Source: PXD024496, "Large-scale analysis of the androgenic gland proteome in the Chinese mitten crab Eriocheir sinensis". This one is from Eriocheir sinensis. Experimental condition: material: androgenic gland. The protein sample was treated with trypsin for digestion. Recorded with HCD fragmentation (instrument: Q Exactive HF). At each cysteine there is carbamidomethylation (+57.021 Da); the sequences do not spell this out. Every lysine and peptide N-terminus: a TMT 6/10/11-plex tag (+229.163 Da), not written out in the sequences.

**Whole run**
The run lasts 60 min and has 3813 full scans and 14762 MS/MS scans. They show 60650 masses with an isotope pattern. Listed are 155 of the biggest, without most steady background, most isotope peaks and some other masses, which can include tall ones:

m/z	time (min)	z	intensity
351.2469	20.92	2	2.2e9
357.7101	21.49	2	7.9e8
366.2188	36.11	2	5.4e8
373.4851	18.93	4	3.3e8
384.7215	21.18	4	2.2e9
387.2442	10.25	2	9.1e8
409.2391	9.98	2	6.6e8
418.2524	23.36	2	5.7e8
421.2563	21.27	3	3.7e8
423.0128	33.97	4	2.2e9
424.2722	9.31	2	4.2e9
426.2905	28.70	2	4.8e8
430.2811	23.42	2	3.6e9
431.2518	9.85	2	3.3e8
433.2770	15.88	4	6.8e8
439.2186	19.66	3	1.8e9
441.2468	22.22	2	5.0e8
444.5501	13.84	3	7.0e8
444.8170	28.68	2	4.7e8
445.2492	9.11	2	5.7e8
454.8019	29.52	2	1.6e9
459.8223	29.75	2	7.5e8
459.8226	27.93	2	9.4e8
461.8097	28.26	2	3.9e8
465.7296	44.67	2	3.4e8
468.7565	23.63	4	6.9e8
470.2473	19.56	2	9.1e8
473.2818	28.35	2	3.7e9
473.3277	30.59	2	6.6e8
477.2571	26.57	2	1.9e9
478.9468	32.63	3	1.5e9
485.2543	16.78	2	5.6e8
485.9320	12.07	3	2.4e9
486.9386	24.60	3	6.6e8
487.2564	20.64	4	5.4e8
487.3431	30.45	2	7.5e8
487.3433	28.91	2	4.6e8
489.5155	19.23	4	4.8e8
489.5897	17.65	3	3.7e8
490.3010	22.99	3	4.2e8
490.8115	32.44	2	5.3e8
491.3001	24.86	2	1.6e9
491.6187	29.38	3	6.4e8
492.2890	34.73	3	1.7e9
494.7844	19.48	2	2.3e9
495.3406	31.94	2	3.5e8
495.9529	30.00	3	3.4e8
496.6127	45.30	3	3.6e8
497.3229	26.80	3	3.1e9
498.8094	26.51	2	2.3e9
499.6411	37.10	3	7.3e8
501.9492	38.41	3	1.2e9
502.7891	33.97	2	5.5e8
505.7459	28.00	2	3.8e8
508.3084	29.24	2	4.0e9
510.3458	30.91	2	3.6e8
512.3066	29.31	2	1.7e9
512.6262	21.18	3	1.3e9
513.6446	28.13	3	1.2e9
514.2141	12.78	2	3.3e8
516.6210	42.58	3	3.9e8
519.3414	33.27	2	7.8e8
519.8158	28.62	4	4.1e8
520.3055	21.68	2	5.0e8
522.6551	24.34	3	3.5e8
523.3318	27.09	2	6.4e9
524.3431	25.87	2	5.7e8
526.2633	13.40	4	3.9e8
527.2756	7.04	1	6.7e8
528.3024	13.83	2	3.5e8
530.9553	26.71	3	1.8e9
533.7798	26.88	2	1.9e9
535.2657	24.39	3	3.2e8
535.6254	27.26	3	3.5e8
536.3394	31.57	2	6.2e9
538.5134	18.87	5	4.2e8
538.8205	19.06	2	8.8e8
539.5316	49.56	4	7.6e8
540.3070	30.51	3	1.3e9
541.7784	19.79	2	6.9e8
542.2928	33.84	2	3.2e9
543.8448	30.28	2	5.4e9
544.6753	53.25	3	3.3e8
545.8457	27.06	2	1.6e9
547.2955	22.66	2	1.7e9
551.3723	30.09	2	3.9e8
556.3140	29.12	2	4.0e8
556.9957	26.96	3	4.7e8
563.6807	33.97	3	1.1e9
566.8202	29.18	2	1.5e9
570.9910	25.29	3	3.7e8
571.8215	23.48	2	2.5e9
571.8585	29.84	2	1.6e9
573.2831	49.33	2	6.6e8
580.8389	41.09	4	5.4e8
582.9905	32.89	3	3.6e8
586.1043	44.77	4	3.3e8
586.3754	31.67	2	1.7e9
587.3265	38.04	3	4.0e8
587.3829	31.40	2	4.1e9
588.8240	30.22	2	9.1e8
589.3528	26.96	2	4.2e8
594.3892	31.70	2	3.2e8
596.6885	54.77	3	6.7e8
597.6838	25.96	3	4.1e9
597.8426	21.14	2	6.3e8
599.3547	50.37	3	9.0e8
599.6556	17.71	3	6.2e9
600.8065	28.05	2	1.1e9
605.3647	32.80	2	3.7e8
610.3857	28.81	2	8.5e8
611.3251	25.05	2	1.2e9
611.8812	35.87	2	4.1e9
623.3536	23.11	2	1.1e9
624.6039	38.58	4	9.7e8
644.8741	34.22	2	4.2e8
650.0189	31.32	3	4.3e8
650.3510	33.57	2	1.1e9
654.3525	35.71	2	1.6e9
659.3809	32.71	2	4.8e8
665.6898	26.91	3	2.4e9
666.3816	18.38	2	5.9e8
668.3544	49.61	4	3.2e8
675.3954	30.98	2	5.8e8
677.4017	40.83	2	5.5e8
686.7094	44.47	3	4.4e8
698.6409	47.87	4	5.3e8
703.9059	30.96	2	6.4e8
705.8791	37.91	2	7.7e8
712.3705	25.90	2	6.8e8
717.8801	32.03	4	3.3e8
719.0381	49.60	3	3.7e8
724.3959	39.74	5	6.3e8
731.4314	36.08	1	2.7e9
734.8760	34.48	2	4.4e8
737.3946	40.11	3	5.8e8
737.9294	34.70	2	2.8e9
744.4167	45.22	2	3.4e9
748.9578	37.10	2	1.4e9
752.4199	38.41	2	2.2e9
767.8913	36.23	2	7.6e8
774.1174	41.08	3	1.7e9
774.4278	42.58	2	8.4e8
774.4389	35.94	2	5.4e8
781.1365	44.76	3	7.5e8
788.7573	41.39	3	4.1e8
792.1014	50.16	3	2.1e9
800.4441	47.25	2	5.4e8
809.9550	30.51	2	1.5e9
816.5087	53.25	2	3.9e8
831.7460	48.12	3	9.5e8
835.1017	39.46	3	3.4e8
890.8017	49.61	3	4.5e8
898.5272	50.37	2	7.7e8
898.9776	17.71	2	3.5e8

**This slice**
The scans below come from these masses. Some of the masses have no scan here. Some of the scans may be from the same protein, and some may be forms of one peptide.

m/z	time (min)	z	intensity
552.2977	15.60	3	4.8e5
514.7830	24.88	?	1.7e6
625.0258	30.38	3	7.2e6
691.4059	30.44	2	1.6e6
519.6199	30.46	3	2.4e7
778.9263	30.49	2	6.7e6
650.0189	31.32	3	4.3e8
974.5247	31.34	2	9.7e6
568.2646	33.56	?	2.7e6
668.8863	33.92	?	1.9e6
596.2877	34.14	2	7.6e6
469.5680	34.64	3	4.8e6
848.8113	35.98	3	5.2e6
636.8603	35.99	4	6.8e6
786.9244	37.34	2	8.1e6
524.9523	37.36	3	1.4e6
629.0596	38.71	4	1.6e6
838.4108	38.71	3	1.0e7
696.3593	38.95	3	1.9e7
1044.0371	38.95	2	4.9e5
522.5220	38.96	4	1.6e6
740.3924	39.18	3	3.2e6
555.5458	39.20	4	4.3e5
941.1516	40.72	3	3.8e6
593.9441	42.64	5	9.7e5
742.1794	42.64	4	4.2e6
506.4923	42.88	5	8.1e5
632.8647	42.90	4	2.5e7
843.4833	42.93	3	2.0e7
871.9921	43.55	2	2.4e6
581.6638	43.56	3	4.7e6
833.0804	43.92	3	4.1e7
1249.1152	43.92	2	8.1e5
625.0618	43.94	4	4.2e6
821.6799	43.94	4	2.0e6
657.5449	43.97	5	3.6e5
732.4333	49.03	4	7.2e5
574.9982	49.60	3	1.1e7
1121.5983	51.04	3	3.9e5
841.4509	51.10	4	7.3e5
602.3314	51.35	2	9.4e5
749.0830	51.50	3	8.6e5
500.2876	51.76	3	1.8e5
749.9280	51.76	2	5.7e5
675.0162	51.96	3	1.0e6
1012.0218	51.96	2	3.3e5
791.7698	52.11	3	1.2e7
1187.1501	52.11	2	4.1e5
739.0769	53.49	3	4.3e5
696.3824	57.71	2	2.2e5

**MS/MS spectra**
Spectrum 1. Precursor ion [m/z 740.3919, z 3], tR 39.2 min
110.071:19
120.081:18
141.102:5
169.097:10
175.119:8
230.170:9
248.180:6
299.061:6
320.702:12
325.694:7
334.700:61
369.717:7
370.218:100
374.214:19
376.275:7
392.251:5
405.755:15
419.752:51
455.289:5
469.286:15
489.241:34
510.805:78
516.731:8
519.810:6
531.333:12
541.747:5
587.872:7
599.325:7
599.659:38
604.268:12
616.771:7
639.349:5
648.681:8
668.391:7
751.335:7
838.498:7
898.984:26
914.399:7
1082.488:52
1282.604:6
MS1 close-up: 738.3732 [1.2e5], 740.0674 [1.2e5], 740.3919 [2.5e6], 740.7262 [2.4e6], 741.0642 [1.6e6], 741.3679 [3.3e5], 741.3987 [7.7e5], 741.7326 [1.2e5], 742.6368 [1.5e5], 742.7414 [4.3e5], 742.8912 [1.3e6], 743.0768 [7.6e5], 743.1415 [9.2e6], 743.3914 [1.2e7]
Potential peptides:
  TVTHAVVTVPAYFN(deam)DAQR (confidence 0.99)
Labelled peaks: 370.218 b5^2, 510.805 b8-H2O^2, 334.700 b4^2, 1082.488 y9, 419.752 b6^2, 489.241 y4, 110.071 H immonium, 374.214 y3, 120.081 F immonium, 469.286 b7^2, 531.333 b3, 604.268 y5, 169.097 internal PA, 230.170 cleaved tag, 175.119 y1, 668.391 b4, 914.399 y7, 751.335 y6, 325.694 b4-H2O^2, 838.498 b6, 1282.604 y11, 519.810 b8^2, 141.102 internal PA-CO, 541.747 y9^2

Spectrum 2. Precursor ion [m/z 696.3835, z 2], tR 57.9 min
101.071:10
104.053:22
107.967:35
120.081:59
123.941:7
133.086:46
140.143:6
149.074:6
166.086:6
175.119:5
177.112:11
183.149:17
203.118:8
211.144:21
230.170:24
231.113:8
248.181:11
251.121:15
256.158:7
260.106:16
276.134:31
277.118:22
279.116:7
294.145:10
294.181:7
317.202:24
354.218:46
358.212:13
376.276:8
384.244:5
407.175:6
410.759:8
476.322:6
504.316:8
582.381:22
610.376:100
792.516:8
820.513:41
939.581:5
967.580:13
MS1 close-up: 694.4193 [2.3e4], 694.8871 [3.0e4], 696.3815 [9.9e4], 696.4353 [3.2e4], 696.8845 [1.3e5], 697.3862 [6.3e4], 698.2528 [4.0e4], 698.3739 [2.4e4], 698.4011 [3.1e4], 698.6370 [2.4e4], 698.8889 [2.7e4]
Potential peptides:
  SPPVPIFMQF (confidence 0.99)
Labelled peaks: 610.376 b4, 120.081 F immonium, 820.513 b6, 276.134 y2-H2O, 230.170 cleaved tag, 317.202 b1, 104.053 M immonium, 582.381 a4, 277.118 y2-NH3, 211.144 internal PI, 183.149 internal PI-CO, 260.106 internal MQ, 251.121 internal FM-CO, 358.212 internal PIF, 967.580 b7, 294.145 y2, 101.071 Q immonium, 792.516 a6, 504.316 internal PPVPI, 294.181 internal PPV, 279.116 internal FM, 407.175 y3-H2O, 166.086 y1, 939.581 a7

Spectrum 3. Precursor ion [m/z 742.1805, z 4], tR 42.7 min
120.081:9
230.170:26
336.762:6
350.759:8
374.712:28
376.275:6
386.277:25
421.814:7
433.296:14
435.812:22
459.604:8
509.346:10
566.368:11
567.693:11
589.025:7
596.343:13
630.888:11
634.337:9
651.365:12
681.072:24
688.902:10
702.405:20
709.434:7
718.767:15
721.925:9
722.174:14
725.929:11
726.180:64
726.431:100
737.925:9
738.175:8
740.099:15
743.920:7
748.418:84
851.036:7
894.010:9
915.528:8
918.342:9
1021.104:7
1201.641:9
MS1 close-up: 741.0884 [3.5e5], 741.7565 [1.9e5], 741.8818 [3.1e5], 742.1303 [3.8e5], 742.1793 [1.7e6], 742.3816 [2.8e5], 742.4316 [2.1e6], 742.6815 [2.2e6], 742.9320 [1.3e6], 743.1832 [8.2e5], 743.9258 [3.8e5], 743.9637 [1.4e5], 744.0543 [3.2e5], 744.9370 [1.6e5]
Potential peptides:
  KIAVFNEM(ox)KPENIPW(diox)GK (confidence 0.90)
Labelled peaks: 726.431 p-CH4SO^4 13C, 748.418 y4, 726.180 p-CH4SO^4, 374.712 y4^2, 230.170 cleaved tag, 386.277 b3^2, 435.812 b4^2, 702.405 b12^3, 740.099 b13^3, 433.296 y2, 651.365 y3, 630.888 b7^2, 566.368 b6^2, 509.346 b5^2, 634.337 y3-NH3, 1201.641 y8, 737.925 p-NH3^4, 120.081 F immonium, 738.175 p-NH3^4 13C, 350.759 b2^2, 589.025 b9^3, 376.275 y1

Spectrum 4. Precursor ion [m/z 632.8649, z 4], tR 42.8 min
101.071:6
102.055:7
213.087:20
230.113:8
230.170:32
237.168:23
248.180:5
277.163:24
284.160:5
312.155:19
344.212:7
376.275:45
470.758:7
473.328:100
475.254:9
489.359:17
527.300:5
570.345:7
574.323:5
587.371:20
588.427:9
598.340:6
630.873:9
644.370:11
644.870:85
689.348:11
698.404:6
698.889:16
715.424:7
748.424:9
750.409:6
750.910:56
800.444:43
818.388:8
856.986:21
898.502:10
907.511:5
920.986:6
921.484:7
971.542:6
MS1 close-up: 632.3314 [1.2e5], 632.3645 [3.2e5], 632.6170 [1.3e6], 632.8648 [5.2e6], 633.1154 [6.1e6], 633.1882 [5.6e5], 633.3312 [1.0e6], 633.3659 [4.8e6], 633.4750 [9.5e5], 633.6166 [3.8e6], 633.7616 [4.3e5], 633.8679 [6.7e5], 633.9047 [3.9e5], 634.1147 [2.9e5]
Potential peptides:
  NMVDELKPDVITQNPK (confidence 0.99)
Labelled peaks: 473.328 y2, 644.870 b7^2, 750.910 b9^2, 376.275 y1, 800.444 b10^2, 230.170 cleaved tag, 237.168 y2^2, 856.986 b11^2, 213.087 internal PD, 587.371 y3, 312.155 internal PDV, 689.348 b4, 898.502 b12-H2O^2, 475.254 b2, 818.388 b5, 230.113 internal TQ, 102.055 E immonium, 570.345 y3-NH3, 715.424 y4, 344.212 b1, 101.071 Q immonium, 698.404 y4-NH3, 971.542 b13^2, 574.323 b3, 907.511 b12^2

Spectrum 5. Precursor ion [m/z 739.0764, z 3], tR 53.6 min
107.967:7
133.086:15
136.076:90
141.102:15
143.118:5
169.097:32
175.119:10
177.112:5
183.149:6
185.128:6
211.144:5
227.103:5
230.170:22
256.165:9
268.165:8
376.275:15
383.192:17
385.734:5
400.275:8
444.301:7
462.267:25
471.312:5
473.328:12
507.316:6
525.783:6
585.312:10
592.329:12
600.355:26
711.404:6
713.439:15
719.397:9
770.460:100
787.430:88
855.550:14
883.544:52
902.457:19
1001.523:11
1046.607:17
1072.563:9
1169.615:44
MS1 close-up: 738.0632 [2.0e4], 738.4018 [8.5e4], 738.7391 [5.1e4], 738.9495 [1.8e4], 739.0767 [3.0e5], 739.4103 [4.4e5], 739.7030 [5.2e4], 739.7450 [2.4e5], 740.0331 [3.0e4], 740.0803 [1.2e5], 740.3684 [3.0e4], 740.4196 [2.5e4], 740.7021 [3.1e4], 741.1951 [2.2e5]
Potential peptides:
  GIAELGIYPAVDPLDSISR (confidence 0.99)
Labelled peaks: 770.460 b6, 136.076 Y immonium, 787.430 y7, 883.544 b7, 1169.615 y11, 169.097 internal PA, 600.355 b4, 462.267 y4, 230.170 cleaved tag, 902.457 y8, 1046.607 b8, 383.192 internal PAVD, 141.102 internal PA-CO, 713.439 b5, 855.550 a7, 1001.523 y9, 585.312 y11^2, 175.119 y1, 1072.563 y10, 268.165 internal PAV, 400.275 b2, 183.149 internal PL-CO, 185.128 internal IA, 471.312 b3, 211.144 internal PL

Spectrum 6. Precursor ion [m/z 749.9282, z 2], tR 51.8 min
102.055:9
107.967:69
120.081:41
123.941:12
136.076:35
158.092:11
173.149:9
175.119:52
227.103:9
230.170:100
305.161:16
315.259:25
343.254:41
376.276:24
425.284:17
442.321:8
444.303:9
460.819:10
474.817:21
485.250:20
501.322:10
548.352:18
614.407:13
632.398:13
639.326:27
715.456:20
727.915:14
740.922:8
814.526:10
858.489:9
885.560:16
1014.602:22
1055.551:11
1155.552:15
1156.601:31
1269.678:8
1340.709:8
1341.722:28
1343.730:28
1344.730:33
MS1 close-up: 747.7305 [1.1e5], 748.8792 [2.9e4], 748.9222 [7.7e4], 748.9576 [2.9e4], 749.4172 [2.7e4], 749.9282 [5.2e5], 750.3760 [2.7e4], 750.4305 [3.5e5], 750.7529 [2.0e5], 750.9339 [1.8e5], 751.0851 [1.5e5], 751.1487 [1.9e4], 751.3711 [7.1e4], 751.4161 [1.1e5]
Potential peptides:
  LTGLTVAEYFR (confidence 0.99)
Labelled peaks: 230.170 cleaved tag, 175.119 y1, 343.254 b1, 120.081 F immonium, 136.076 Y immonium, 1156.601 y10, 315.259 a1, 1014.602 b8, 715.456 b5, 485.250 y3, 885.560 b7, 305.161 y2-NH3, 614.407 b4, 158.092 y1-NH3, 1055.551 y9, 501.322 b3, 814.526 b6, 444.303 b2, 102.055 E immonium, 740.922 p-H2O^2

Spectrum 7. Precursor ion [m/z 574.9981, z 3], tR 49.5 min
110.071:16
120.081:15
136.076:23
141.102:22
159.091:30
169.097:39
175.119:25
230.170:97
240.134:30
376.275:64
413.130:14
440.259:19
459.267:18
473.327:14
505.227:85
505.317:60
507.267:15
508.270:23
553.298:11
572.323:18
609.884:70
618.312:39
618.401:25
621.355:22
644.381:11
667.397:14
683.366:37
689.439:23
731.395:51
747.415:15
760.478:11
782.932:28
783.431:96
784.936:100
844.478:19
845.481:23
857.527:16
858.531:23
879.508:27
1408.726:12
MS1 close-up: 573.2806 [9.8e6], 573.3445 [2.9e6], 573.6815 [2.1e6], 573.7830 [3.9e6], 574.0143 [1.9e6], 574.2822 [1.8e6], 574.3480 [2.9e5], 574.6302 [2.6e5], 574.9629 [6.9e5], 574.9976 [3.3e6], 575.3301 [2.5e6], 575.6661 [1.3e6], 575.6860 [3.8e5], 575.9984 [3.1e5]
Potential peptides: unknown

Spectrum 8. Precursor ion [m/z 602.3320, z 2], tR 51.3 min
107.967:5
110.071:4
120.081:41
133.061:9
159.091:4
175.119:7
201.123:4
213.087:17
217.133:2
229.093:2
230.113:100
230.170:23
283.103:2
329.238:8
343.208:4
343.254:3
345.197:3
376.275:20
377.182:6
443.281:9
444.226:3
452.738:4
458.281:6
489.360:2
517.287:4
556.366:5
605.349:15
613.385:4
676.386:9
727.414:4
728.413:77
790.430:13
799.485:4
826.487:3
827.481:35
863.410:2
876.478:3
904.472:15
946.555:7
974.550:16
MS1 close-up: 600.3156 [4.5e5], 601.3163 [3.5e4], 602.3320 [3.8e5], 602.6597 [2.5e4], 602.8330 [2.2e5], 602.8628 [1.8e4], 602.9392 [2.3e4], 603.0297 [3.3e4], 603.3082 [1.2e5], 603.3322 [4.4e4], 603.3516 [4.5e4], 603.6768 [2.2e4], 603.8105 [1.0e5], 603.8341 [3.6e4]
Potential peptides:
  VNLGDVFPN (confidence 0.99)
Labelled peaks: 230.113 y2, 728.413 b5, 120.081 F immonium, 827.481 b6, 230.170 cleaved tag, 213.087 y2-NH3, 974.550 b7, 133.061 y1, 443.281 b2, 329.238 b1, 946.555 a7, 377.182 y3, 556.366 b3, 799.485 a6, 613.385 b4

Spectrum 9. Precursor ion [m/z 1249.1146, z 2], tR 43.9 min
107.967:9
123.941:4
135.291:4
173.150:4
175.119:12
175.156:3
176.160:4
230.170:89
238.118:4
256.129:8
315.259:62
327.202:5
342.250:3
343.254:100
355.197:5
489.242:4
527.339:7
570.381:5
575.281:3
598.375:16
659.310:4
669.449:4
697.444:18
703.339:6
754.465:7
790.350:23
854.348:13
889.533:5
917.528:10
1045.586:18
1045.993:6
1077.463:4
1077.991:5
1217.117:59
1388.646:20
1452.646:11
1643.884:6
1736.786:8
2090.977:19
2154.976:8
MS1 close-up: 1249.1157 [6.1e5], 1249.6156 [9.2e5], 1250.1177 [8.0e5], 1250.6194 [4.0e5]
Potential peptides:
  IPSAVGYQPTLATDMGSM(ox)QER (confidence 0.55)
  IPSAVGYQPTLATDM(ox)GSMQER (confidence 0.35)
Labelled peaks for the leading candidate: 343.254 b1, 230.170 cleaved tag, 315.259 a1, 1217.117 p-CH4SO^2, 790.350 y7-CH4SO, 1388.646 y13-CH4SO, 2090.977 y20-CH4SO, 697.444 b5, 1045.586 b8, 598.375 b4, 854.348 y7, 175.119 y1, 1452.646 y13, 917.528 b7, 1736.786 y16-CH4SO, 256.129 internal PSA, 2154.976 y20, 754.465 b6, 527.339 b3, 1045.993 y20-CH4SO^2, 1643.884 b14, 570.381 a4, 355.197 internal PSAV, 889.533 a7, 1077.991 y20^2, 1077.463 y10-CH4SO, 669.449 a5, 238.118 internal PSA-H2O, 659.310 y6-CH4SO, 575.281 internal PSAVGY

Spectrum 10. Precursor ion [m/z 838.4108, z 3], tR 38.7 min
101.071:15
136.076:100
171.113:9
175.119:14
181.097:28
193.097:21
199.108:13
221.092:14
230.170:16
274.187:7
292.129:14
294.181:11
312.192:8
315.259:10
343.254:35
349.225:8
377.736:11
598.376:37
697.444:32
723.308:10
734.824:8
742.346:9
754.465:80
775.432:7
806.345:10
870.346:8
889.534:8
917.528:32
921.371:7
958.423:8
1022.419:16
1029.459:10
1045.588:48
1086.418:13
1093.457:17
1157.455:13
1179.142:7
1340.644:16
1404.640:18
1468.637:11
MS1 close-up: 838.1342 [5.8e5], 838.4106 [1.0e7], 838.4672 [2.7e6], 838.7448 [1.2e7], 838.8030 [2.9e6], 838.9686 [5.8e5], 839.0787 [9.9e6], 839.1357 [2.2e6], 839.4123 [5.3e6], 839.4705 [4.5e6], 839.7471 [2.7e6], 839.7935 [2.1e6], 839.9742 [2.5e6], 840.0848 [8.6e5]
Potential peptides:
  IPSAVGYQPTLATDM(ox)GSM(ox)QER (confidence 0.99)
Labelled peaks: 136.076 Y immonium, 754.465 b6, 1045.588 b8, 598.376 b4, 343.254 b1, 697.444 b5, 917.528 b7, 181.097 internal PT-H2O, 193.097 internal GY-CO, 1404.640 y13-CH4SO, 1093.457 y10-CH4SO, 230.170 cleaved tag, 1022.419 y9-CH4SO, 101.071 Q immonium, 175.119 y1, 221.092 internal GY, 292.129 internal YQ, 199.108 internal PT, 1157.455 y10, 1086.418 y9, 1468.637 y13, 294.181 internal PTL-H2O, 806.345 y7-CH4SO, 315.259 a1, 723.308 y6, 171.113 internal AV, 312.192 internal PTL, 889.534 a7, 870.346 y7, 734.824 y13^2, 958.423 y17^2, 921.371 y8-CH4SO

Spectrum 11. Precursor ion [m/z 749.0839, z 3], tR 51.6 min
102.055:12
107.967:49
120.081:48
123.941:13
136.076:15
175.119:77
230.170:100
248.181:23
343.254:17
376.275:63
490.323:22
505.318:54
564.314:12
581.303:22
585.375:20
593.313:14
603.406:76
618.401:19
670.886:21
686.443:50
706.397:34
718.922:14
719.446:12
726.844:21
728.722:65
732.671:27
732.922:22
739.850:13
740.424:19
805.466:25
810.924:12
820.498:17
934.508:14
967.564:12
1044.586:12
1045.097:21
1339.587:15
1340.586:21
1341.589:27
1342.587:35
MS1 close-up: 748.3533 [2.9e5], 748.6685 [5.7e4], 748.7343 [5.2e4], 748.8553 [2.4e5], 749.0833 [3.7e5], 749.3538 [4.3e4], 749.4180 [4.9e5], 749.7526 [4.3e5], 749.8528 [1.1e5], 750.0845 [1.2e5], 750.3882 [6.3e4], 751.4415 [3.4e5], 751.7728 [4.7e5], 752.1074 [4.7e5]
Potential peptides:
  AEYIVESTGVFTTIEK (confidence 0.99)
Labelled peaks: 230.170 cleaved tag, 376.275 y1, 505.318 y2, 120.081 F immonium, 706.397 b4, 805.466 b5, 618.401 y3, 820.498 y5, 136.076 Y immonium, 934.508 b6, 593.313 b3, 719.446 y4, 102.055 E immonium, 967.564 y6

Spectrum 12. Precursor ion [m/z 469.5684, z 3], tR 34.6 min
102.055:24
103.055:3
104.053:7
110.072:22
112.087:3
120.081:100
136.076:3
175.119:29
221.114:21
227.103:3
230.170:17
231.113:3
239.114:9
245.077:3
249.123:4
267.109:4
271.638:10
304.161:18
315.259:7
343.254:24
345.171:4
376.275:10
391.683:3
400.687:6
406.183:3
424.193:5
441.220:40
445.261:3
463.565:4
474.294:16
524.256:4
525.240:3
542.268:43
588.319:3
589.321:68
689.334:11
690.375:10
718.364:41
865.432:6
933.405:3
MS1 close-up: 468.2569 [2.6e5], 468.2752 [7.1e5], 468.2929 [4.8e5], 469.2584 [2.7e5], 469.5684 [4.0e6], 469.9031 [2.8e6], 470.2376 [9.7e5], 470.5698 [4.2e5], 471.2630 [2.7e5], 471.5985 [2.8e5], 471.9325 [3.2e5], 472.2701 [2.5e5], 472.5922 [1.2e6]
Potential peptides:
  LMDEFTHER (confidence 0.75)
Labelled peaks: 120.081 F immonium, 589.321 b3, 542.268 y4, 718.364 b4, 441.220 y3, 175.119 y1, 343.254 b1, 102.055 E immonium, 110.072 H immonium, 221.114 y3^2, 304.161 y2, 230.170 cleaved tag, 474.294 b2, 689.334 y5, 271.638 y4^2, 239.114 internal TH, 315.259 a1, 104.053 M immonium, 400.687 y6-H2O^2, 865.432 b5, 424.193 y3-NH3, 524.256 y4-H2O, 345.171 y5^2, 463.565 p-H2O^3, 267.109 internal HE, 249.123 internal FT, 112.087 R-NH3 immonium, 245.077 internal DE, 525.240 y4-NH3, 933.405 y7, 231.113 internal FT-H2O

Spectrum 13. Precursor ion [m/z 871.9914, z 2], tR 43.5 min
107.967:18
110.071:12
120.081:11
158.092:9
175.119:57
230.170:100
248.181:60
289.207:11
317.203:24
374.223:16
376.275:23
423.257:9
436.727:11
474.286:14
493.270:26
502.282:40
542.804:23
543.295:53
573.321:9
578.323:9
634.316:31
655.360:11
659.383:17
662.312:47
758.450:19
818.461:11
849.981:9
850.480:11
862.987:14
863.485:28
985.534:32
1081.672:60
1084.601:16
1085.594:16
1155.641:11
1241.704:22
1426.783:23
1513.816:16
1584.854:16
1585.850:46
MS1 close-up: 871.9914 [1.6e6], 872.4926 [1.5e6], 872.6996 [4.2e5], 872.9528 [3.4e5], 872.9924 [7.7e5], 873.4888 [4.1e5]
Potential peptides:
  SGQCPILVATAVAAR (confidence 0.99)
Labelled peaks: 230.170 cleaved tag, 1081.672 y11, 175.119 y1, 662.312 b4, 502.282 b3, 985.534 b7, 634.316 a4, 863.485 p-NH3^2, 317.203 b1, 1426.783 b12, 1241.704 y12, 758.450 y8, 659.383 y7, 374.223 b2, 1084.601 b8, 474.286 a3, 862.987 p-H2O^2, 289.207 a1, 1155.641 b9, 158.092 y1-NH3

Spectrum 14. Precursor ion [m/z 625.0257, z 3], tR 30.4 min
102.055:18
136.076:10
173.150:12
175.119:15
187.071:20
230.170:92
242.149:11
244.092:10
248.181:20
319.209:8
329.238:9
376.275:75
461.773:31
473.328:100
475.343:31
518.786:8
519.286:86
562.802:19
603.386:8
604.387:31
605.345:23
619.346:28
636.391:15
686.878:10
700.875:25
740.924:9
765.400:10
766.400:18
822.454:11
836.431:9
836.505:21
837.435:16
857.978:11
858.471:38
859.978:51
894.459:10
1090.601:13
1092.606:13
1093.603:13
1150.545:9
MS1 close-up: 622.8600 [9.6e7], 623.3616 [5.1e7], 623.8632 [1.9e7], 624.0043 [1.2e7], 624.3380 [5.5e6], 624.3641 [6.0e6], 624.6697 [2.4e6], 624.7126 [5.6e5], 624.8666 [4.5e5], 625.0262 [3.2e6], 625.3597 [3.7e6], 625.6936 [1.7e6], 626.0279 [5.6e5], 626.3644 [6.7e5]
Potential peptides:
  YGKDDSLYPK (confidence 0.99)
Labelled peaks: 473.328 y2, 230.170 cleaved tag, 519.286 b5^2, 376.275 y1, 461.773 b4^2, 619.346 b7^2, 700.875 b8^2, 836.505 y5, 562.802 b6^2, 636.391 y3, 136.076 Y immonium, 740.924 y9^2

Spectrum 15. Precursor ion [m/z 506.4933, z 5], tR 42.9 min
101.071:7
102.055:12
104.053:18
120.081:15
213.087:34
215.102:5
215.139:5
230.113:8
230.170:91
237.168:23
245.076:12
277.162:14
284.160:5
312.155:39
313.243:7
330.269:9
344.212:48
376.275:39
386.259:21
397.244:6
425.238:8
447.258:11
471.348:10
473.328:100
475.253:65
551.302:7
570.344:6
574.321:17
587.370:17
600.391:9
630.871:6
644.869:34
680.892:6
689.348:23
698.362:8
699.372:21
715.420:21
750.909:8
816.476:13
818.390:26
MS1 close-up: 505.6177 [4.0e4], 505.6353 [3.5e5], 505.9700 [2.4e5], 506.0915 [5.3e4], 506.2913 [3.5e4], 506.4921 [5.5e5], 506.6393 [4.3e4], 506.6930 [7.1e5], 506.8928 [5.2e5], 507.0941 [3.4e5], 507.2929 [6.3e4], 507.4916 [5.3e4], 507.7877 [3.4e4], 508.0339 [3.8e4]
Same neutral mass as scan 4, in a different charge state and at about the same time. Recurring here: that scan's b4, b5, b7^2, b9^2, y1, y2, y2^2 and y3.
Potential peptides:
  NMVDELKPDVITQNPK (confidence 0.99)
Labelled peaks: 473.328 y2, 230.170 cleaved tag, 475.253 b2, 344.212 b1, 312.155 internal PDV, 376.275 y1, 644.869 b7^2, 213.087 internal PD, 818.390 b5, 237.168 y2^2, 689.348 b4, 715.420 internal DELK, 104.053 M immonium, 574.321 b3, 587.370 y3, 816.476 y5, 102.055 E immonium, 245.076 internal DE, 447.258 a2, 471.348 internal LK, 600.391 internal ELK, 230.113 internal TQ, 425.238 internal PDVI, 750.909 b9^2, 101.071 Q immonium, 570.344 y3-NH3, 215.102 internal VD, 215.139 internal IT

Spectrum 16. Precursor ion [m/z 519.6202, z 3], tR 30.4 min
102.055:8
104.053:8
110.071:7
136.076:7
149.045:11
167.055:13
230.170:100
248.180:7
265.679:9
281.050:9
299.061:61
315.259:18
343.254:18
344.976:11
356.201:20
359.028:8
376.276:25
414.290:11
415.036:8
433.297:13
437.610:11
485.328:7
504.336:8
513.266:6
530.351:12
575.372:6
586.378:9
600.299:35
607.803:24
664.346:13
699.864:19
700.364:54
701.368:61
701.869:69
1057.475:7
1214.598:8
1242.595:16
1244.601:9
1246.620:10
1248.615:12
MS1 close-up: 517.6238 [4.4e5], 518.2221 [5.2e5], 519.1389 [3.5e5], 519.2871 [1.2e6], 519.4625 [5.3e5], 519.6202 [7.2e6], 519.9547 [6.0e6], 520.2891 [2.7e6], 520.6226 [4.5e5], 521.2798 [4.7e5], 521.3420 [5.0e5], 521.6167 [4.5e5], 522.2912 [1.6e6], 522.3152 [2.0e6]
Potential peptides:
  IAATMENAQK plus a sodium ion in place of a proton (+21.982 Da), site not determined (confidence 0.90)
Labelled peaks: 230.170 cleaved tag, 376.276 y1, 607.803 y9^2, 343.254 b1, 315.259 a1, 414.290 b2, 586.378 b4, 504.336 y2, 104.053 M immonium, 1214.598 y9, 485.328 b3, 575.372 y3

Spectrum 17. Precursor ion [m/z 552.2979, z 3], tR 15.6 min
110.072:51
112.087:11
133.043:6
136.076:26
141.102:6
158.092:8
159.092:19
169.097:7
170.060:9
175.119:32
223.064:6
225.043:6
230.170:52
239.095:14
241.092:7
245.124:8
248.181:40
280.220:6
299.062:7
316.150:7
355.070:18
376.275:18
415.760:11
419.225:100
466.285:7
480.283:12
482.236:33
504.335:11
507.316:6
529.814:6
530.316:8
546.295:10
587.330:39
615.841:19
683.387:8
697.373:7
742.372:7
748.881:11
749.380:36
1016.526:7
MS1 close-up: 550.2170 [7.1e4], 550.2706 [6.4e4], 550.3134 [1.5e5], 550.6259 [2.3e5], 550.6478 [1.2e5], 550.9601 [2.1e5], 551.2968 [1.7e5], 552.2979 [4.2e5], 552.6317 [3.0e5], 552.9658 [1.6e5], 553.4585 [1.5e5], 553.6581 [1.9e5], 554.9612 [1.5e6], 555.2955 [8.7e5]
Potential peptides:
  KNEEVN(deam)GYSR (confidence 0.99)
Labelled peaks: 230.170 cleaved tag, 587.330 b6^2, 482.236 y4, 175.119 y1, 136.076 Y immonium, 615.841 b7^2, 480.283 b4^2, 415.760 b3^2, 112.087 R-NH3 immonium, 546.295 p-H2O^3, 245.124 y2-NH3, 158.092 y1-NH3, 530.316 b5^2 13C, 697.373 b8^2, 529.814 b5^2

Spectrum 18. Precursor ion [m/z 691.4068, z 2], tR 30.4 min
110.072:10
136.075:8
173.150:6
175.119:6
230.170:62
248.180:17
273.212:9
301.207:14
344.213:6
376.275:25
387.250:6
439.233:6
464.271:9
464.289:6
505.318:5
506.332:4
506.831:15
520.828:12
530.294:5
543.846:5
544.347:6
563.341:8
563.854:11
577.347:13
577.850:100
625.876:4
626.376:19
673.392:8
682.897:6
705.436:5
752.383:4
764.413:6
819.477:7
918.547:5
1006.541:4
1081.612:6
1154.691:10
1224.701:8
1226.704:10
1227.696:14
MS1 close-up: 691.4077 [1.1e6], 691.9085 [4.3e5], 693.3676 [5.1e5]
Potential peptides:
  AYVNSIEK (confidence 0.99)
Labelled peaks: 230.170 cleaved tag, 376.275 y1, 301.207 b1, 464.271 b2, 273.212 a1, 563.341 b3, 136.075 Y immonium, 819.477 y5, 682.897 p-NH3^2, 1081.612 y7, 764.413 b5, 344.213 y4-H2O^2, 705.436 y4, 505.318 y2, 918.547 y6, 1006.541 b7

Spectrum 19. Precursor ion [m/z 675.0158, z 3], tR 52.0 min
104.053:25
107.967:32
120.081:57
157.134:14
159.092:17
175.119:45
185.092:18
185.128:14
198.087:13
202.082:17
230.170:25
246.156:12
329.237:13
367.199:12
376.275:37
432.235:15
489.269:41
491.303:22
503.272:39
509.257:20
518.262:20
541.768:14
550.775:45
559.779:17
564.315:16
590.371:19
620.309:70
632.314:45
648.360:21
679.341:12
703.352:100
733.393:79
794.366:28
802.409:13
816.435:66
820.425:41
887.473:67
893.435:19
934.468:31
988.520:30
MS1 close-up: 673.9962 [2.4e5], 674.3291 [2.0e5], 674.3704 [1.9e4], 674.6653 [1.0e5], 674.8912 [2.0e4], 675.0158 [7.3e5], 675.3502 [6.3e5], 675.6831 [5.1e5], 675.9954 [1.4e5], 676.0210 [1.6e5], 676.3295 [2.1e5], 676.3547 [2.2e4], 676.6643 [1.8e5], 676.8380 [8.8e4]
Potential peptides:
  VCMLSNTTAIAEAWAR (confidence 0.99)
Labelled peaks: 703.352 y6, 733.393 b4, 620.309 b3, 887.473 y8, 816.435 y7, 175.119 y1, 632.314 y5, 820.425 b5, 489.269 b2, 503.272 y4, 934.468 b6, 988.520 y9, 230.170 cleaved tag, 104.053 M immonium, 202.082 internal SN, 159.092 W immonium, 432.235 y3, 185.128 internal AI, 157.134 internal AI-CO, 802.409 b5-H2O, 329.237 b1, 246.156 y2

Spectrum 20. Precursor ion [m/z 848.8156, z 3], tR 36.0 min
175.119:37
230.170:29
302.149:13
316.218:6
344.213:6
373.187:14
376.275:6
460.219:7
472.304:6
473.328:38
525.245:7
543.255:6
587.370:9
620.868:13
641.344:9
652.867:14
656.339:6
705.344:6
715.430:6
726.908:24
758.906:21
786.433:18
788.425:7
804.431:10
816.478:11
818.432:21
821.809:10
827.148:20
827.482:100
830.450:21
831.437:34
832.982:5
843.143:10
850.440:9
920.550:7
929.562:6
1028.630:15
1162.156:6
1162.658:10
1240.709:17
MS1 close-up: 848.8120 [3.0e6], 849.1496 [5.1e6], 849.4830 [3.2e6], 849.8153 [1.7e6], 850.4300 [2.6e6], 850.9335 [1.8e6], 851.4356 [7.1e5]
Compared with scan 4, this peptide measures about 15.99 Da heavier. The peaks in common include that scan's b1, y1, y2, y3 and y4. Shifted by that mass, divided by the ion's charge: scan 4's b4 to 705.344, b7^2 to 652.867, b9^2 to 758.906.
Potential peptides:
  NM(ox)VDELKPDVITQNPK (confidence 0.99)
Labelled peaks: 827.482 p-CH4SO^3, 473.328 y2, 230.170 cleaved tag, 758.906 b9^2, 1240.709 y9, 1028.630 y7, 652.867 b7^2, 816.478 y5, 843.143 p-NH3^3, 587.370 y3, 641.344 b4-CH4SO, 920.550 y12^2, 705.344 b4, 376.275 y1, 929.562 y6, 316.218 a1, 715.430 y4, 344.213 b1

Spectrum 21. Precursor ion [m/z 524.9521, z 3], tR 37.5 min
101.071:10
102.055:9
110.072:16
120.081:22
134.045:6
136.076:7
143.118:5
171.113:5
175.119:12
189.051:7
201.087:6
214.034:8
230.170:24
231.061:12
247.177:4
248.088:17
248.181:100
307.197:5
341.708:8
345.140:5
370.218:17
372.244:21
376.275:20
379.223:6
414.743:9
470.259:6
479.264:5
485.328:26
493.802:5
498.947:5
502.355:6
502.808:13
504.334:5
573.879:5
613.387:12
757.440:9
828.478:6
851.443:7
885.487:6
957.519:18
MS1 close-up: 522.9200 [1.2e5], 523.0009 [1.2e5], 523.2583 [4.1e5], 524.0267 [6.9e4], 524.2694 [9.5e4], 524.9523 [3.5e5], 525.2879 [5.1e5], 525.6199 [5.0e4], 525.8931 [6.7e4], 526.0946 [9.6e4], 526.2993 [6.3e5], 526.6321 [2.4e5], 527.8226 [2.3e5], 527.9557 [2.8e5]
Potential peptides:
  AALQSGAEVVAVND (confidence 0.99)
Labelled peaks: 485.328 b3, 230.170 cleaved tag, 372.244 b2, 957.519 b8, 248.088 y2, 613.387 b4, 231.061 y2-NH3, 101.071 Q immonium, 102.055 E immonium, 757.440 b6, 134.045 y1, 828.478 b7, 345.140 internal SGAE

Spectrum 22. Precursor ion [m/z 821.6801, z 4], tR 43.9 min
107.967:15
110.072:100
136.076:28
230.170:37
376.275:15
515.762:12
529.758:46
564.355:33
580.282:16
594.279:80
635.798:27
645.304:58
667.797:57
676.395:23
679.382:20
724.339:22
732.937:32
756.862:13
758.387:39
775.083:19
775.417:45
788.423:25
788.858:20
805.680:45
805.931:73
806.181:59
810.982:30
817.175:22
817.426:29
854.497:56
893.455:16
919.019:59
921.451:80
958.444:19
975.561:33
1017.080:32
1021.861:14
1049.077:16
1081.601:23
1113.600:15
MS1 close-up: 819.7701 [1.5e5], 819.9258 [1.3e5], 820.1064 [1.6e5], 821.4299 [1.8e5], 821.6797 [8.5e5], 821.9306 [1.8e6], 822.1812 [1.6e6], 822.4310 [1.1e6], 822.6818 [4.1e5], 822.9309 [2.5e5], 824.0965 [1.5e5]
Potential peptides:
  EGNDLYHEM(ox)IESGVISLKDDTSK (confidence 0.99)
Labelled peaks: 110.072 H immonium, 921.451 b6, 594.279 b8^2, 805.931 p-CH4SO^4 13C, 806.181 p-CH4SO^4 13C2, 919.019 y13^2, 645.304 b4, 667.797 b9^2, 854.497 y12^2, 529.758 b7^2, 805.680 p-CH4SO^4, 758.387 b5, 230.170 cleaved tag, 564.355 y3, 975.561 y14^2, 732.937 y9^2, 1017.080 y15-CH4SO^2, 810.982 y11^2, 817.426 p-NH3^4, 136.076 Y immonium, 788.423 y17^3, 676.395 y8^2, 1081.601 y16-CH4SO^2, 817.175 p-H2O^4, 724.339 b10^2, 679.382 y4, 788.858 b11^2, 958.444 b15-NH3^2, 893.455 a6, 1049.077 y15^2, 376.275 y1, 1113.600 y16^2

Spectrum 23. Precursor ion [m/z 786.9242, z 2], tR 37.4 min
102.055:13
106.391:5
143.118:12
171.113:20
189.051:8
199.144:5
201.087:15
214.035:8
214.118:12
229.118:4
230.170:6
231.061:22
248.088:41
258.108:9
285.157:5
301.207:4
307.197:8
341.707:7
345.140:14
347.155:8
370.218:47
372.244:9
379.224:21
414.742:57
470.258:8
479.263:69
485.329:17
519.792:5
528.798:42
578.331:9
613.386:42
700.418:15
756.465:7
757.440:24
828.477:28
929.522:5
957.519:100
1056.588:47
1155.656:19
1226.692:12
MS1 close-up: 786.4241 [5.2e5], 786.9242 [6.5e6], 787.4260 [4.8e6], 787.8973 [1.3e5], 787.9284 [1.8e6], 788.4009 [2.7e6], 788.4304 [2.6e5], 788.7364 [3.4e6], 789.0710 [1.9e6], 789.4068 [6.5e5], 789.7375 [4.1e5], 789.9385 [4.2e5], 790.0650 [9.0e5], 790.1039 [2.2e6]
The same neutral mass as scan 21, at another charge and at about the same time. The peaks in common include scan 21's b2, b3, b4, b6, b7, b8 and y2.
Potential peptides:
  AALQSGAEVVAVND (confidence 0.99)
Labelled peaks: 957.519 b8, 1056.588 b9, 613.386 b4, 248.088 y2, 828.477 b7, 757.440 b6, 231.061 y2-NH3, 171.113 internal VA, 1155.656 b10, 485.329 b3, 201.087 internal AE, 700.418 b5, 345.140 internal SGAE, 102.055 E immonium, 143.118 internal VA-CO, 1226.692 b11, 214.118 internal VN, 372.244 b2, 258.108 internal GAE, 347.155 y3, 230.170 cleaved tag, 199.144 internal VV, 929.522 a8, 285.157 internal AVN, 301.207 b1, 229.118 internal EV

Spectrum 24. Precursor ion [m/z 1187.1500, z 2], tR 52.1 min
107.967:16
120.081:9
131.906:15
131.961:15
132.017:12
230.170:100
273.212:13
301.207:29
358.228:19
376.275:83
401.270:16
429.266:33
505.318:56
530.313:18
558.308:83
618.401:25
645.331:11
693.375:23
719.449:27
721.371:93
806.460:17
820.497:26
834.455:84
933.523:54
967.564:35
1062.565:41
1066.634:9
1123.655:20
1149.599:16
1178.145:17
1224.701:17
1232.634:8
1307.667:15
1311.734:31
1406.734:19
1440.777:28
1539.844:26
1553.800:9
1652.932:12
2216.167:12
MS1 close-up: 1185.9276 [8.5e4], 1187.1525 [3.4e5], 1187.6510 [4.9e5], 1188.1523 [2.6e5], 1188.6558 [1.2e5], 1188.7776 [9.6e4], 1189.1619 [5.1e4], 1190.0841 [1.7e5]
Compared with scan 11, the neutral mass is about 128.06 Da heavier. The peaks in common include scan 11's y1, y2, y3, y4, y5 and y6. Shifted by that mass: that scan's b3 to 721.371 (b5 here), b4 to 834.455 (b6 here), b5 to 933.523 (b7 here), b6 to 1062.565 (b8 here).
Potential peptides:
  AGAEYIVESTGVFTTIEK (confidence 0.99)
Labelled peaks: 230.170 cleaved tag, 721.371 b5, 834.455 b6, 558.308 b4, 376.275 y1, 505.318 y2, 933.523 b7, 1062.565 b8, 967.564 y6, 429.266 b3, 1311.734 y10, 301.207 b1, 1440.777 y11, 719.449 y4, 820.497 y5, 1539.844 y12, 618.401 y3, 693.375 a5, 1123.655 y8, 358.228 b2, 1406.734 b12, 530.313 a4, 806.460 a6, 1178.145 p-H2O^2, 1224.701 y9, 1149.599 b9, 401.270 a3, 1307.667 b11, 273.212 a1, 1652.932 y13, 120.081 F immonium, 1066.634 y7, 1553.800 b13, 1232.634 b10-H2O

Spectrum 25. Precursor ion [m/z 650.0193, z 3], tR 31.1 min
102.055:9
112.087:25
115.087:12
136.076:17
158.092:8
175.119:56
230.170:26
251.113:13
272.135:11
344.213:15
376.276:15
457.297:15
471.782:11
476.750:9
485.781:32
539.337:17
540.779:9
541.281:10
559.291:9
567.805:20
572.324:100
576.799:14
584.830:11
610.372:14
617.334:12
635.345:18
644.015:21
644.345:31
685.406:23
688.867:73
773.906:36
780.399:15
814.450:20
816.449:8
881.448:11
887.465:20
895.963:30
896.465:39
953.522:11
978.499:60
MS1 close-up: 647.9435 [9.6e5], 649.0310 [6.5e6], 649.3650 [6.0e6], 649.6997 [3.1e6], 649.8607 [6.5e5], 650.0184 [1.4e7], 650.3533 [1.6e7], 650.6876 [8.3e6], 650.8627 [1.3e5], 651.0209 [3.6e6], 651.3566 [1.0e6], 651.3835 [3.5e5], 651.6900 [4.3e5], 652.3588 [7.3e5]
Potential peptides:
  NLDIERPTYTNLNR (confidence 0.99)
Labelled peaks: 572.324 b3, 688.867 y11^2, 978.499 y8, 175.119 y1, 773.906 b11^2, 485.781 b6^2, 644.345 p-NH3^3, 230.170 cleaved tag, 112.087 R-NH3 immonium, 685.406 b4, 644.015 p-H2O^3, 814.450 b5, 887.465 b13^2, 567.805 y9^2, 136.076 Y immonium, 344.213 b1, 457.297 b2, 780.399 y6, 617.334 y5, 881.448 y7, 272.135 y2-NH3, 953.522 b6-NH3, 584.830 b8^2, 559.291 y9-NH3^2, 102.055 E immonium, 158.092 y1-NH3

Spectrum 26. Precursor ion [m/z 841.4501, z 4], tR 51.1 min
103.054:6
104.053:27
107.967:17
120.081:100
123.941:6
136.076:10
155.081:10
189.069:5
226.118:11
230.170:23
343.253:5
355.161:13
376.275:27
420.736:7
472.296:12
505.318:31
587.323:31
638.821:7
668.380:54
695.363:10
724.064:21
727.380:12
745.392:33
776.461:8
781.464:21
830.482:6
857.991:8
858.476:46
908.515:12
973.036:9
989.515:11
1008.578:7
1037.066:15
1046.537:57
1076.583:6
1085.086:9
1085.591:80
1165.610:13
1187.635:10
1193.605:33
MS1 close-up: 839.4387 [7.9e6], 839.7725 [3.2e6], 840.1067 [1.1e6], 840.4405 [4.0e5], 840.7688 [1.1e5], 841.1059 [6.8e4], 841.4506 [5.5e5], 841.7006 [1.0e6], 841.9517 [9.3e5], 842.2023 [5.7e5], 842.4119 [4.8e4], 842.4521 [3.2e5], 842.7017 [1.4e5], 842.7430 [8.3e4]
Potential peptides:
  IEN(deam)GTIMGFPGAETYKGENLLYEK (confidence 0.99)
Labelled peaks: 120.081 F immonium, 1085.591 y15^2, 1046.537 b8, 668.380 y3, 858.476 b6, 1193.605 b9, 745.392 b5, 587.323 b3, 505.318 y2, 376.275 y1, 104.053 M immonium, 230.170 cleaved tag, 781.464 y4, 724.064 y15^3, 1037.066 y14^2, 355.161 internal PGAE, 1165.610 a9, 727.380 b5-H2O, 908.515 y11^2, 472.296 b2, 989.515 b7, 226.118 internal PGA, 136.076 Y immonium, 155.081 internal PG, 1187.635 y17^2, 973.036 y12^2, 857.991 y10^2, 776.461 y9^2, 1076.583 y15-H2O^2, 830.482 a6, 343.253 b1, 189.069 internal MG

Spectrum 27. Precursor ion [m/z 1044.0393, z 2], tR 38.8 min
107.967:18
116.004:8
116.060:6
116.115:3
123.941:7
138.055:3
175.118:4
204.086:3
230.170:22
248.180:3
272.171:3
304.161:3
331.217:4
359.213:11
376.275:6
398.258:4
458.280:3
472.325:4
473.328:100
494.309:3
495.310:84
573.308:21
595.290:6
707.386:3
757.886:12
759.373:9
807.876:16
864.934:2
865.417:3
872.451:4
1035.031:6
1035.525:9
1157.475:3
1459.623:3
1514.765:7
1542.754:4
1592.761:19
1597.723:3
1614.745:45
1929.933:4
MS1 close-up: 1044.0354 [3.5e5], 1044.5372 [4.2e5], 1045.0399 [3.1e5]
Potential peptides:
  EVDGEIYNASGIDPK, carrying a sodium ion in place of a proton (+21.982 Da) at an undetermined site (confidence 0.90)
Labelled peaks: 473.328 y2, 1614.745 b13, 230.170 cleaved tag, 573.308 b3, 757.886 y12^2, 359.213 b1, 759.373 b5, 1035.525 b7, 1514.765 y12, 1035.031 p-H2O^2, 376.275 y1, 872.451 b6, 331.217 a1, 458.280 b2, 1597.723 b13-NH3, 864.934 y14^2

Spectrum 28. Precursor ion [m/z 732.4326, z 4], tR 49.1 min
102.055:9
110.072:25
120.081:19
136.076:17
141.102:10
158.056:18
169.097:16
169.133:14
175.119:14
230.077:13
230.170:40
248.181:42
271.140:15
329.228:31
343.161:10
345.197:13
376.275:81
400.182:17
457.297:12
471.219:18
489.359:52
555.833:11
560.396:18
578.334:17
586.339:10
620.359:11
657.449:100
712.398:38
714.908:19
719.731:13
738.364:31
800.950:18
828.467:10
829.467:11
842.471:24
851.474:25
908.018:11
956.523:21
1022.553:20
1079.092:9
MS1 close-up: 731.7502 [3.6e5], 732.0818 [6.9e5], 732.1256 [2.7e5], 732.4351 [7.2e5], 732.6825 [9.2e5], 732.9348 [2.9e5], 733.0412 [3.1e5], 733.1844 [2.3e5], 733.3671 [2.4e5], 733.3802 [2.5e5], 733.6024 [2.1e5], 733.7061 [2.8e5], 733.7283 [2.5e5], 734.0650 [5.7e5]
Potential peptides:
  LVEAEKANDTATINN(deam)LLPAIK (confidence 0.60)
  LVEAEKANDTATIN(deam)NLLPAIK (confidence 0.40)
Labelled peaks for the leading candidate: 657.449 y4, 376.275 y1, 489.359 y2, 230.170 cleaved tag, 329.228 y4^2, 851.474 b12^2, 842.471 b12-H2O^2, 956.523 b14-NH3^2, 1022.553 b15^2, 714.908 b9^2, 800.950 b11^2, 560.396 y3, 169.097 internal PA, 230.077 internal ND, 908.018 b13^2, 343.161 internal INN(deam), 141.102 internal PA-CO, 1079.092 b16^2, 102.055 E immonium

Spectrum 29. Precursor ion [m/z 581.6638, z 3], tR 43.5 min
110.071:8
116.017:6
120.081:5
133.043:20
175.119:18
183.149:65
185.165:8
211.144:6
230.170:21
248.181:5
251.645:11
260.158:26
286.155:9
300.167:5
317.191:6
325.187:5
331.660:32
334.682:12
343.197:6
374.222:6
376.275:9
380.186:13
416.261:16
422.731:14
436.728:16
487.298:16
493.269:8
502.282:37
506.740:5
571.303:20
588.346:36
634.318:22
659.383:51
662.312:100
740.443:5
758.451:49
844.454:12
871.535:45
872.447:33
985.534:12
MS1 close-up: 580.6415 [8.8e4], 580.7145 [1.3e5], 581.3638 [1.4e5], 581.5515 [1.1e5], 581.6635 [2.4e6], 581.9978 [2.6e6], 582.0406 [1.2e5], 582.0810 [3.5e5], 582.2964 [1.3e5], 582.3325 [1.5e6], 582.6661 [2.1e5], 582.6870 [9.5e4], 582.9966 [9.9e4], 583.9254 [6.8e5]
The same neutral mass as scan 13, at another charge and at about the same time. The peaks in common include that scan's b2, b3, b4, b7, y1, y7 and y8.
Potential peptides:
  SGQCPILVATAVAAR (confidence 0.99)
Labelled peaks: 662.312 b4, 183.149 internal PI-CO, 659.383 y7, 758.451 y8, 871.535 y9, 502.282 b3, 588.346 y6, 872.447 b6, 634.318 a4, 230.170 cleaved tag, 133.043 C(cam) immonium, 175.119 y1, 416.261 y4, 487.298 y5, 985.534 b7, 844.454 a6, 211.144 internal PI, 374.222 b2, 317.191 y3, 343.197 internal VATA, 300.167 y3-NH3, 740.443 y8-H2O

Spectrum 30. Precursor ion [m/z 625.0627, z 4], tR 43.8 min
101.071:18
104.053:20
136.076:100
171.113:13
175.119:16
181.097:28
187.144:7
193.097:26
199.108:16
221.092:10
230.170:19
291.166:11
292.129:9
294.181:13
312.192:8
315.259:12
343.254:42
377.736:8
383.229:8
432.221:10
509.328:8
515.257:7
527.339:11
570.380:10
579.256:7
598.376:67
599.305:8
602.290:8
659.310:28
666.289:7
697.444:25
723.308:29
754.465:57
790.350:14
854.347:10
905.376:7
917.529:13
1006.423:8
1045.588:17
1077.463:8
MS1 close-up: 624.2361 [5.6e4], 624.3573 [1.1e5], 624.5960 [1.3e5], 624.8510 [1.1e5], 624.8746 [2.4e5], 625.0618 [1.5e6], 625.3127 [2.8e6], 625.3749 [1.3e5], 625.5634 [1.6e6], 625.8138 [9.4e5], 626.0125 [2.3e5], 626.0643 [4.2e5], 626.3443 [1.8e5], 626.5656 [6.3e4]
Against scan 10, this peptide measures about 15.99 Da lighter. Recurring here: that scan's b1, b4, b5, b6, b7, b8, y1 and y6. Shifted by that mass: that scan's y7 to 854.347.
Potential peptides:
  IPSAVGYQPTLATDMGSM(ox)QER (confidence 0.99)
Labelled peaks: 136.076 Y immonium, 598.376 b4, 754.465 b6, 343.254 b1, 723.308 y6, 659.310 y6-CH4SO, 181.097 internal PT-H2O, 193.097 internal GY-CO, 697.444 b5, 104.053 M immonium, 230.170 cleaved tag, 101.071 Q immonium, 1045.588 b8, 175.119 y1, 199.108 internal PT, 790.350 y7-CH4SO, 171.113 internal AV, 917.529 b7, 294.181 internal PTL-H2O, 315.259 a1, 527.339 b3, 221.092 internal GY, 432.221 y3, 854.347 y7, 570.380 a4, 292.129 internal YQ, 509.328 b3-H2O, 1077.463 y10-CH4SO, 602.290 y5-CH4SO, 599.305 internal PTLATD, 383.229 internal PTLA, 1006.423 y9-CH4SO, 312.192 internal PTL, 666.289 y5, 905.376 y8-CH4SO, 579.256 y4, 515.257 y4-CH4SO

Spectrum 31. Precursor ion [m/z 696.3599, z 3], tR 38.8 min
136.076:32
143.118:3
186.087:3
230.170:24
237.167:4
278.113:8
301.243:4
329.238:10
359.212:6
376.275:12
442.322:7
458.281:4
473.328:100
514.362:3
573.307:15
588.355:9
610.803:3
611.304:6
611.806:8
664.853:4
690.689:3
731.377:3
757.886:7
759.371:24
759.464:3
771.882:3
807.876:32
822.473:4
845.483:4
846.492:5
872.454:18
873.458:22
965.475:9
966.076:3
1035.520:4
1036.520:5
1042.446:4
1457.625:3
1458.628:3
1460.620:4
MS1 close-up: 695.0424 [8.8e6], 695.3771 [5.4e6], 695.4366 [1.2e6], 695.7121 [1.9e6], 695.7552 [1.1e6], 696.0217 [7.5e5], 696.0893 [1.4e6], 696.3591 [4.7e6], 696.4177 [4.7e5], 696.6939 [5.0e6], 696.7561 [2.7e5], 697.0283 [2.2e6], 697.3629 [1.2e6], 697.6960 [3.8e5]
Potential peptides: no confident match

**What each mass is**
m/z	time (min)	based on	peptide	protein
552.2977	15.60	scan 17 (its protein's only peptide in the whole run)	KNEEVN(deam)GYSR	Xrn1 (rests on one peptide)
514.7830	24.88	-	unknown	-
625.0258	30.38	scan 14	YGKDDSLYPK	Glutathione S-transferase 4 (A0A976XH90)
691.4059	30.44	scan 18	AYVNSIEK	glutamate dehydrogenase [NAD(P)(+)] (G3M5H4)
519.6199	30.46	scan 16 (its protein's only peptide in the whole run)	IAATMENAQK with a sodium ion in place of a proton (+21.982 Da); the site is not settled	malE (rests on one peptide)
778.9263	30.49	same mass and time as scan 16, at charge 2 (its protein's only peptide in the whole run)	IAATMENAQK with a sodium ion in place of a proton (+21.982 Da); the site is not settled	malE (rests on one peptide)
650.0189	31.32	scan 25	NLDIERPTYTNLNR	TUBA
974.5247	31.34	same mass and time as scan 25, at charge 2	NLDIERPTYTNLNR	TUBA
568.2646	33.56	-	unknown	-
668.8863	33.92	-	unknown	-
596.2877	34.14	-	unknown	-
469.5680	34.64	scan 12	LMDEFTHER (uncertain)	-
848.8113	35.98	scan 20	NM(ox)VDELKPDVITQNPK	Small ribosomal subunit protein RACK1 (A0A0N9EIN2)
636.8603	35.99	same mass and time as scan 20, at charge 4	NM(ox)VDELKPDVITQNPK	Small ribosomal subunit protein RACK1 (A0A0N9EIN2)
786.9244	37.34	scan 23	AALQSGAEVVAVND	Glyceraldehyde-3-phosphate dehydrogenase (D7RF64)
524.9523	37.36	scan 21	AALQSGAEVVAVND	Glyceraldehyde-3-phosphate dehydrogenase (D7RF64)
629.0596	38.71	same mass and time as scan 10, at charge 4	IPSAVGYQPTLATDM(ox)GSM(ox)QER	ATPase
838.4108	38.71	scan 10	IPSAVGYQPTLATDM(ox)GSM(ox)QER	ATPase
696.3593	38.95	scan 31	unknown	-
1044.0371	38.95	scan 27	EVDGEIYNASGIDPK + a sodium ion in place of a proton (+21.982 Da) (site open)	glutamate dehydrogenase [NAD(P)(+)] (G3M5H4)
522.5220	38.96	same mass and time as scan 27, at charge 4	EVDGEIYNASGIDPK, carrying a sodium ion in place of a proton (+21.982 Da) at an undetermined site	glutamate dehydrogenase [NAD(P)(+)] (G3M5H4)
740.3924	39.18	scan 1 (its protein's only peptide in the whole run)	TVTHAVVTVPAYFN(deam)DAQR	HSP70 (rests on one peptide)
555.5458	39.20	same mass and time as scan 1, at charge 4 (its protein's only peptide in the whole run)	TVTHAVVTVPAYFN(deam)DAQR	HSP70 (rests on one peptide)
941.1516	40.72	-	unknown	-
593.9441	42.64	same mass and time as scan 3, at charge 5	KIAVFNEM(ox)KPENIPW(diox)GK	Glyceraldehyde-3-phosphate dehydrogenase (D7RF64)
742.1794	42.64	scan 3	KIAVFNEM(ox)KPENIPW(diox)GK	Glyceraldehyde-3-phosphate dehydrogenase (D7RF64)
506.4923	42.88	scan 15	NMVDELKPDVITQNPK	Small ribosomal subunit protein RACK1 (A0A0N9EIN2)
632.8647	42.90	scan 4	NMVDELKPDVITQNPK	Small ribosomal subunit protein RACK1 (A0A0N9EIN2)
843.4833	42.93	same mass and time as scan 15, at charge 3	NMVDELKPDVITQNPK	Small ribosomal subunit protein RACK1 (A0A0N9EIN2)
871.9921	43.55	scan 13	SGQCPILVATAVAAR	RNA helicase (A0A2H4DJZ2)
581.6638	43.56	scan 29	SGQCPILVATAVAAR	RNA helicase (A0A2H4DJZ2)
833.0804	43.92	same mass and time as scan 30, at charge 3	IPSAVGYQPTLATDMGSM(ox)QER	ATPase
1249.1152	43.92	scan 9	IPSAVGYQPTLATDMGSM(ox)QER (site uncertain)	ATPase
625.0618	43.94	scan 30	IPSAVGYQPTLATDMGSM(ox)QER	ATPase
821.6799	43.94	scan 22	EGNDLYHEM(ox)IESGVISLKDDTSK	ATPase
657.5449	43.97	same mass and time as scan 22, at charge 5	EGNDLYHEM(ox)IESGVISLKDDTSK	ATPase
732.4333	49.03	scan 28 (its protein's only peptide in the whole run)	LVEAEKANDTATINN(deam)LLPAIK (site uncertain)	MnSOD (rests on one peptide)
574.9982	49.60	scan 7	unknown	-
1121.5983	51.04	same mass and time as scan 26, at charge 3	IEN(deam)GTIMGFPGAETYKGENLLYEK	glutamate dehydrogenase [NAD(P)(+)] (G3M5H4)
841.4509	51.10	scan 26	IEN(deam)GTIMGFPGAETYKGENLLYEK	glutamate dehydrogenase [NAD(P)(+)] (G3M5H4)
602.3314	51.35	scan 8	VNLGDVFPN	PRX6
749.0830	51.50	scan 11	AEYIVESTGVFTTIEK	Glyceraldehyde-3-phosphate dehydrogenase (D7RF64)
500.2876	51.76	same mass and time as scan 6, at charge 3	LTGLTVAEYFR	ATPase
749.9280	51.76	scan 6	LTGLTVAEYFR	ATPase
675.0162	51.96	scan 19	VCMLSNTTAIAEAWAR	TUBA
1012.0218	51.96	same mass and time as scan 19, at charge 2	VCMLSNTTAIAEAWAR	TUBA
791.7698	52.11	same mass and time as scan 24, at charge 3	AGAEYIVESTGVFTTIEK	Glyceraldehyde-3-phosphate dehydrogenase (D7RF64)
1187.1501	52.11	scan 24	AGAEYIVESTGVFTTIEK	Glyceraldehyde-3-phosphate dehydrogenase (D7RF64)
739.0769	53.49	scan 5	GIAELGIYPAVDPLDSISR	ATPase
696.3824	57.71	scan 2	SPPVPIFMQF	Scavenger receptor class B1 (A0A290WPA0)

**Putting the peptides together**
- Scans 3, 11, 21, 23 and 24: 4 peptides of Glyceraldehyde-3-phosphate dehydrogenase (D7RF64, Eriocheir sinensis). These scans cover residues 19-32 and 70-104 of its 333 residues.
- Scans 5, 6, 9, 10, 22 and 30: 4 peptides of ATP synthase subunit beta (ATPase, A0AAF0Z413, Eriocheir sinensis). These scans cover residues 239-261, 281-291, 322-342 and 385-403 of its 525 residues.
- Scans 18, 26 and 27: 3 peptides of glutamate dehydrogenase [NAD(P)(+)] (G3M5H4, Eriocheir sinensis). These scans cover residues 337-351, 358-381 and 544-551 of its 564 residues.
- Scans 19 and 25: 2 peptides of Tubulin alpha chain (TUBA, A0A1L1WPD3, Eriocheir sinensis). These scans cover residues 216-229 and 375-390 of its 451 residues.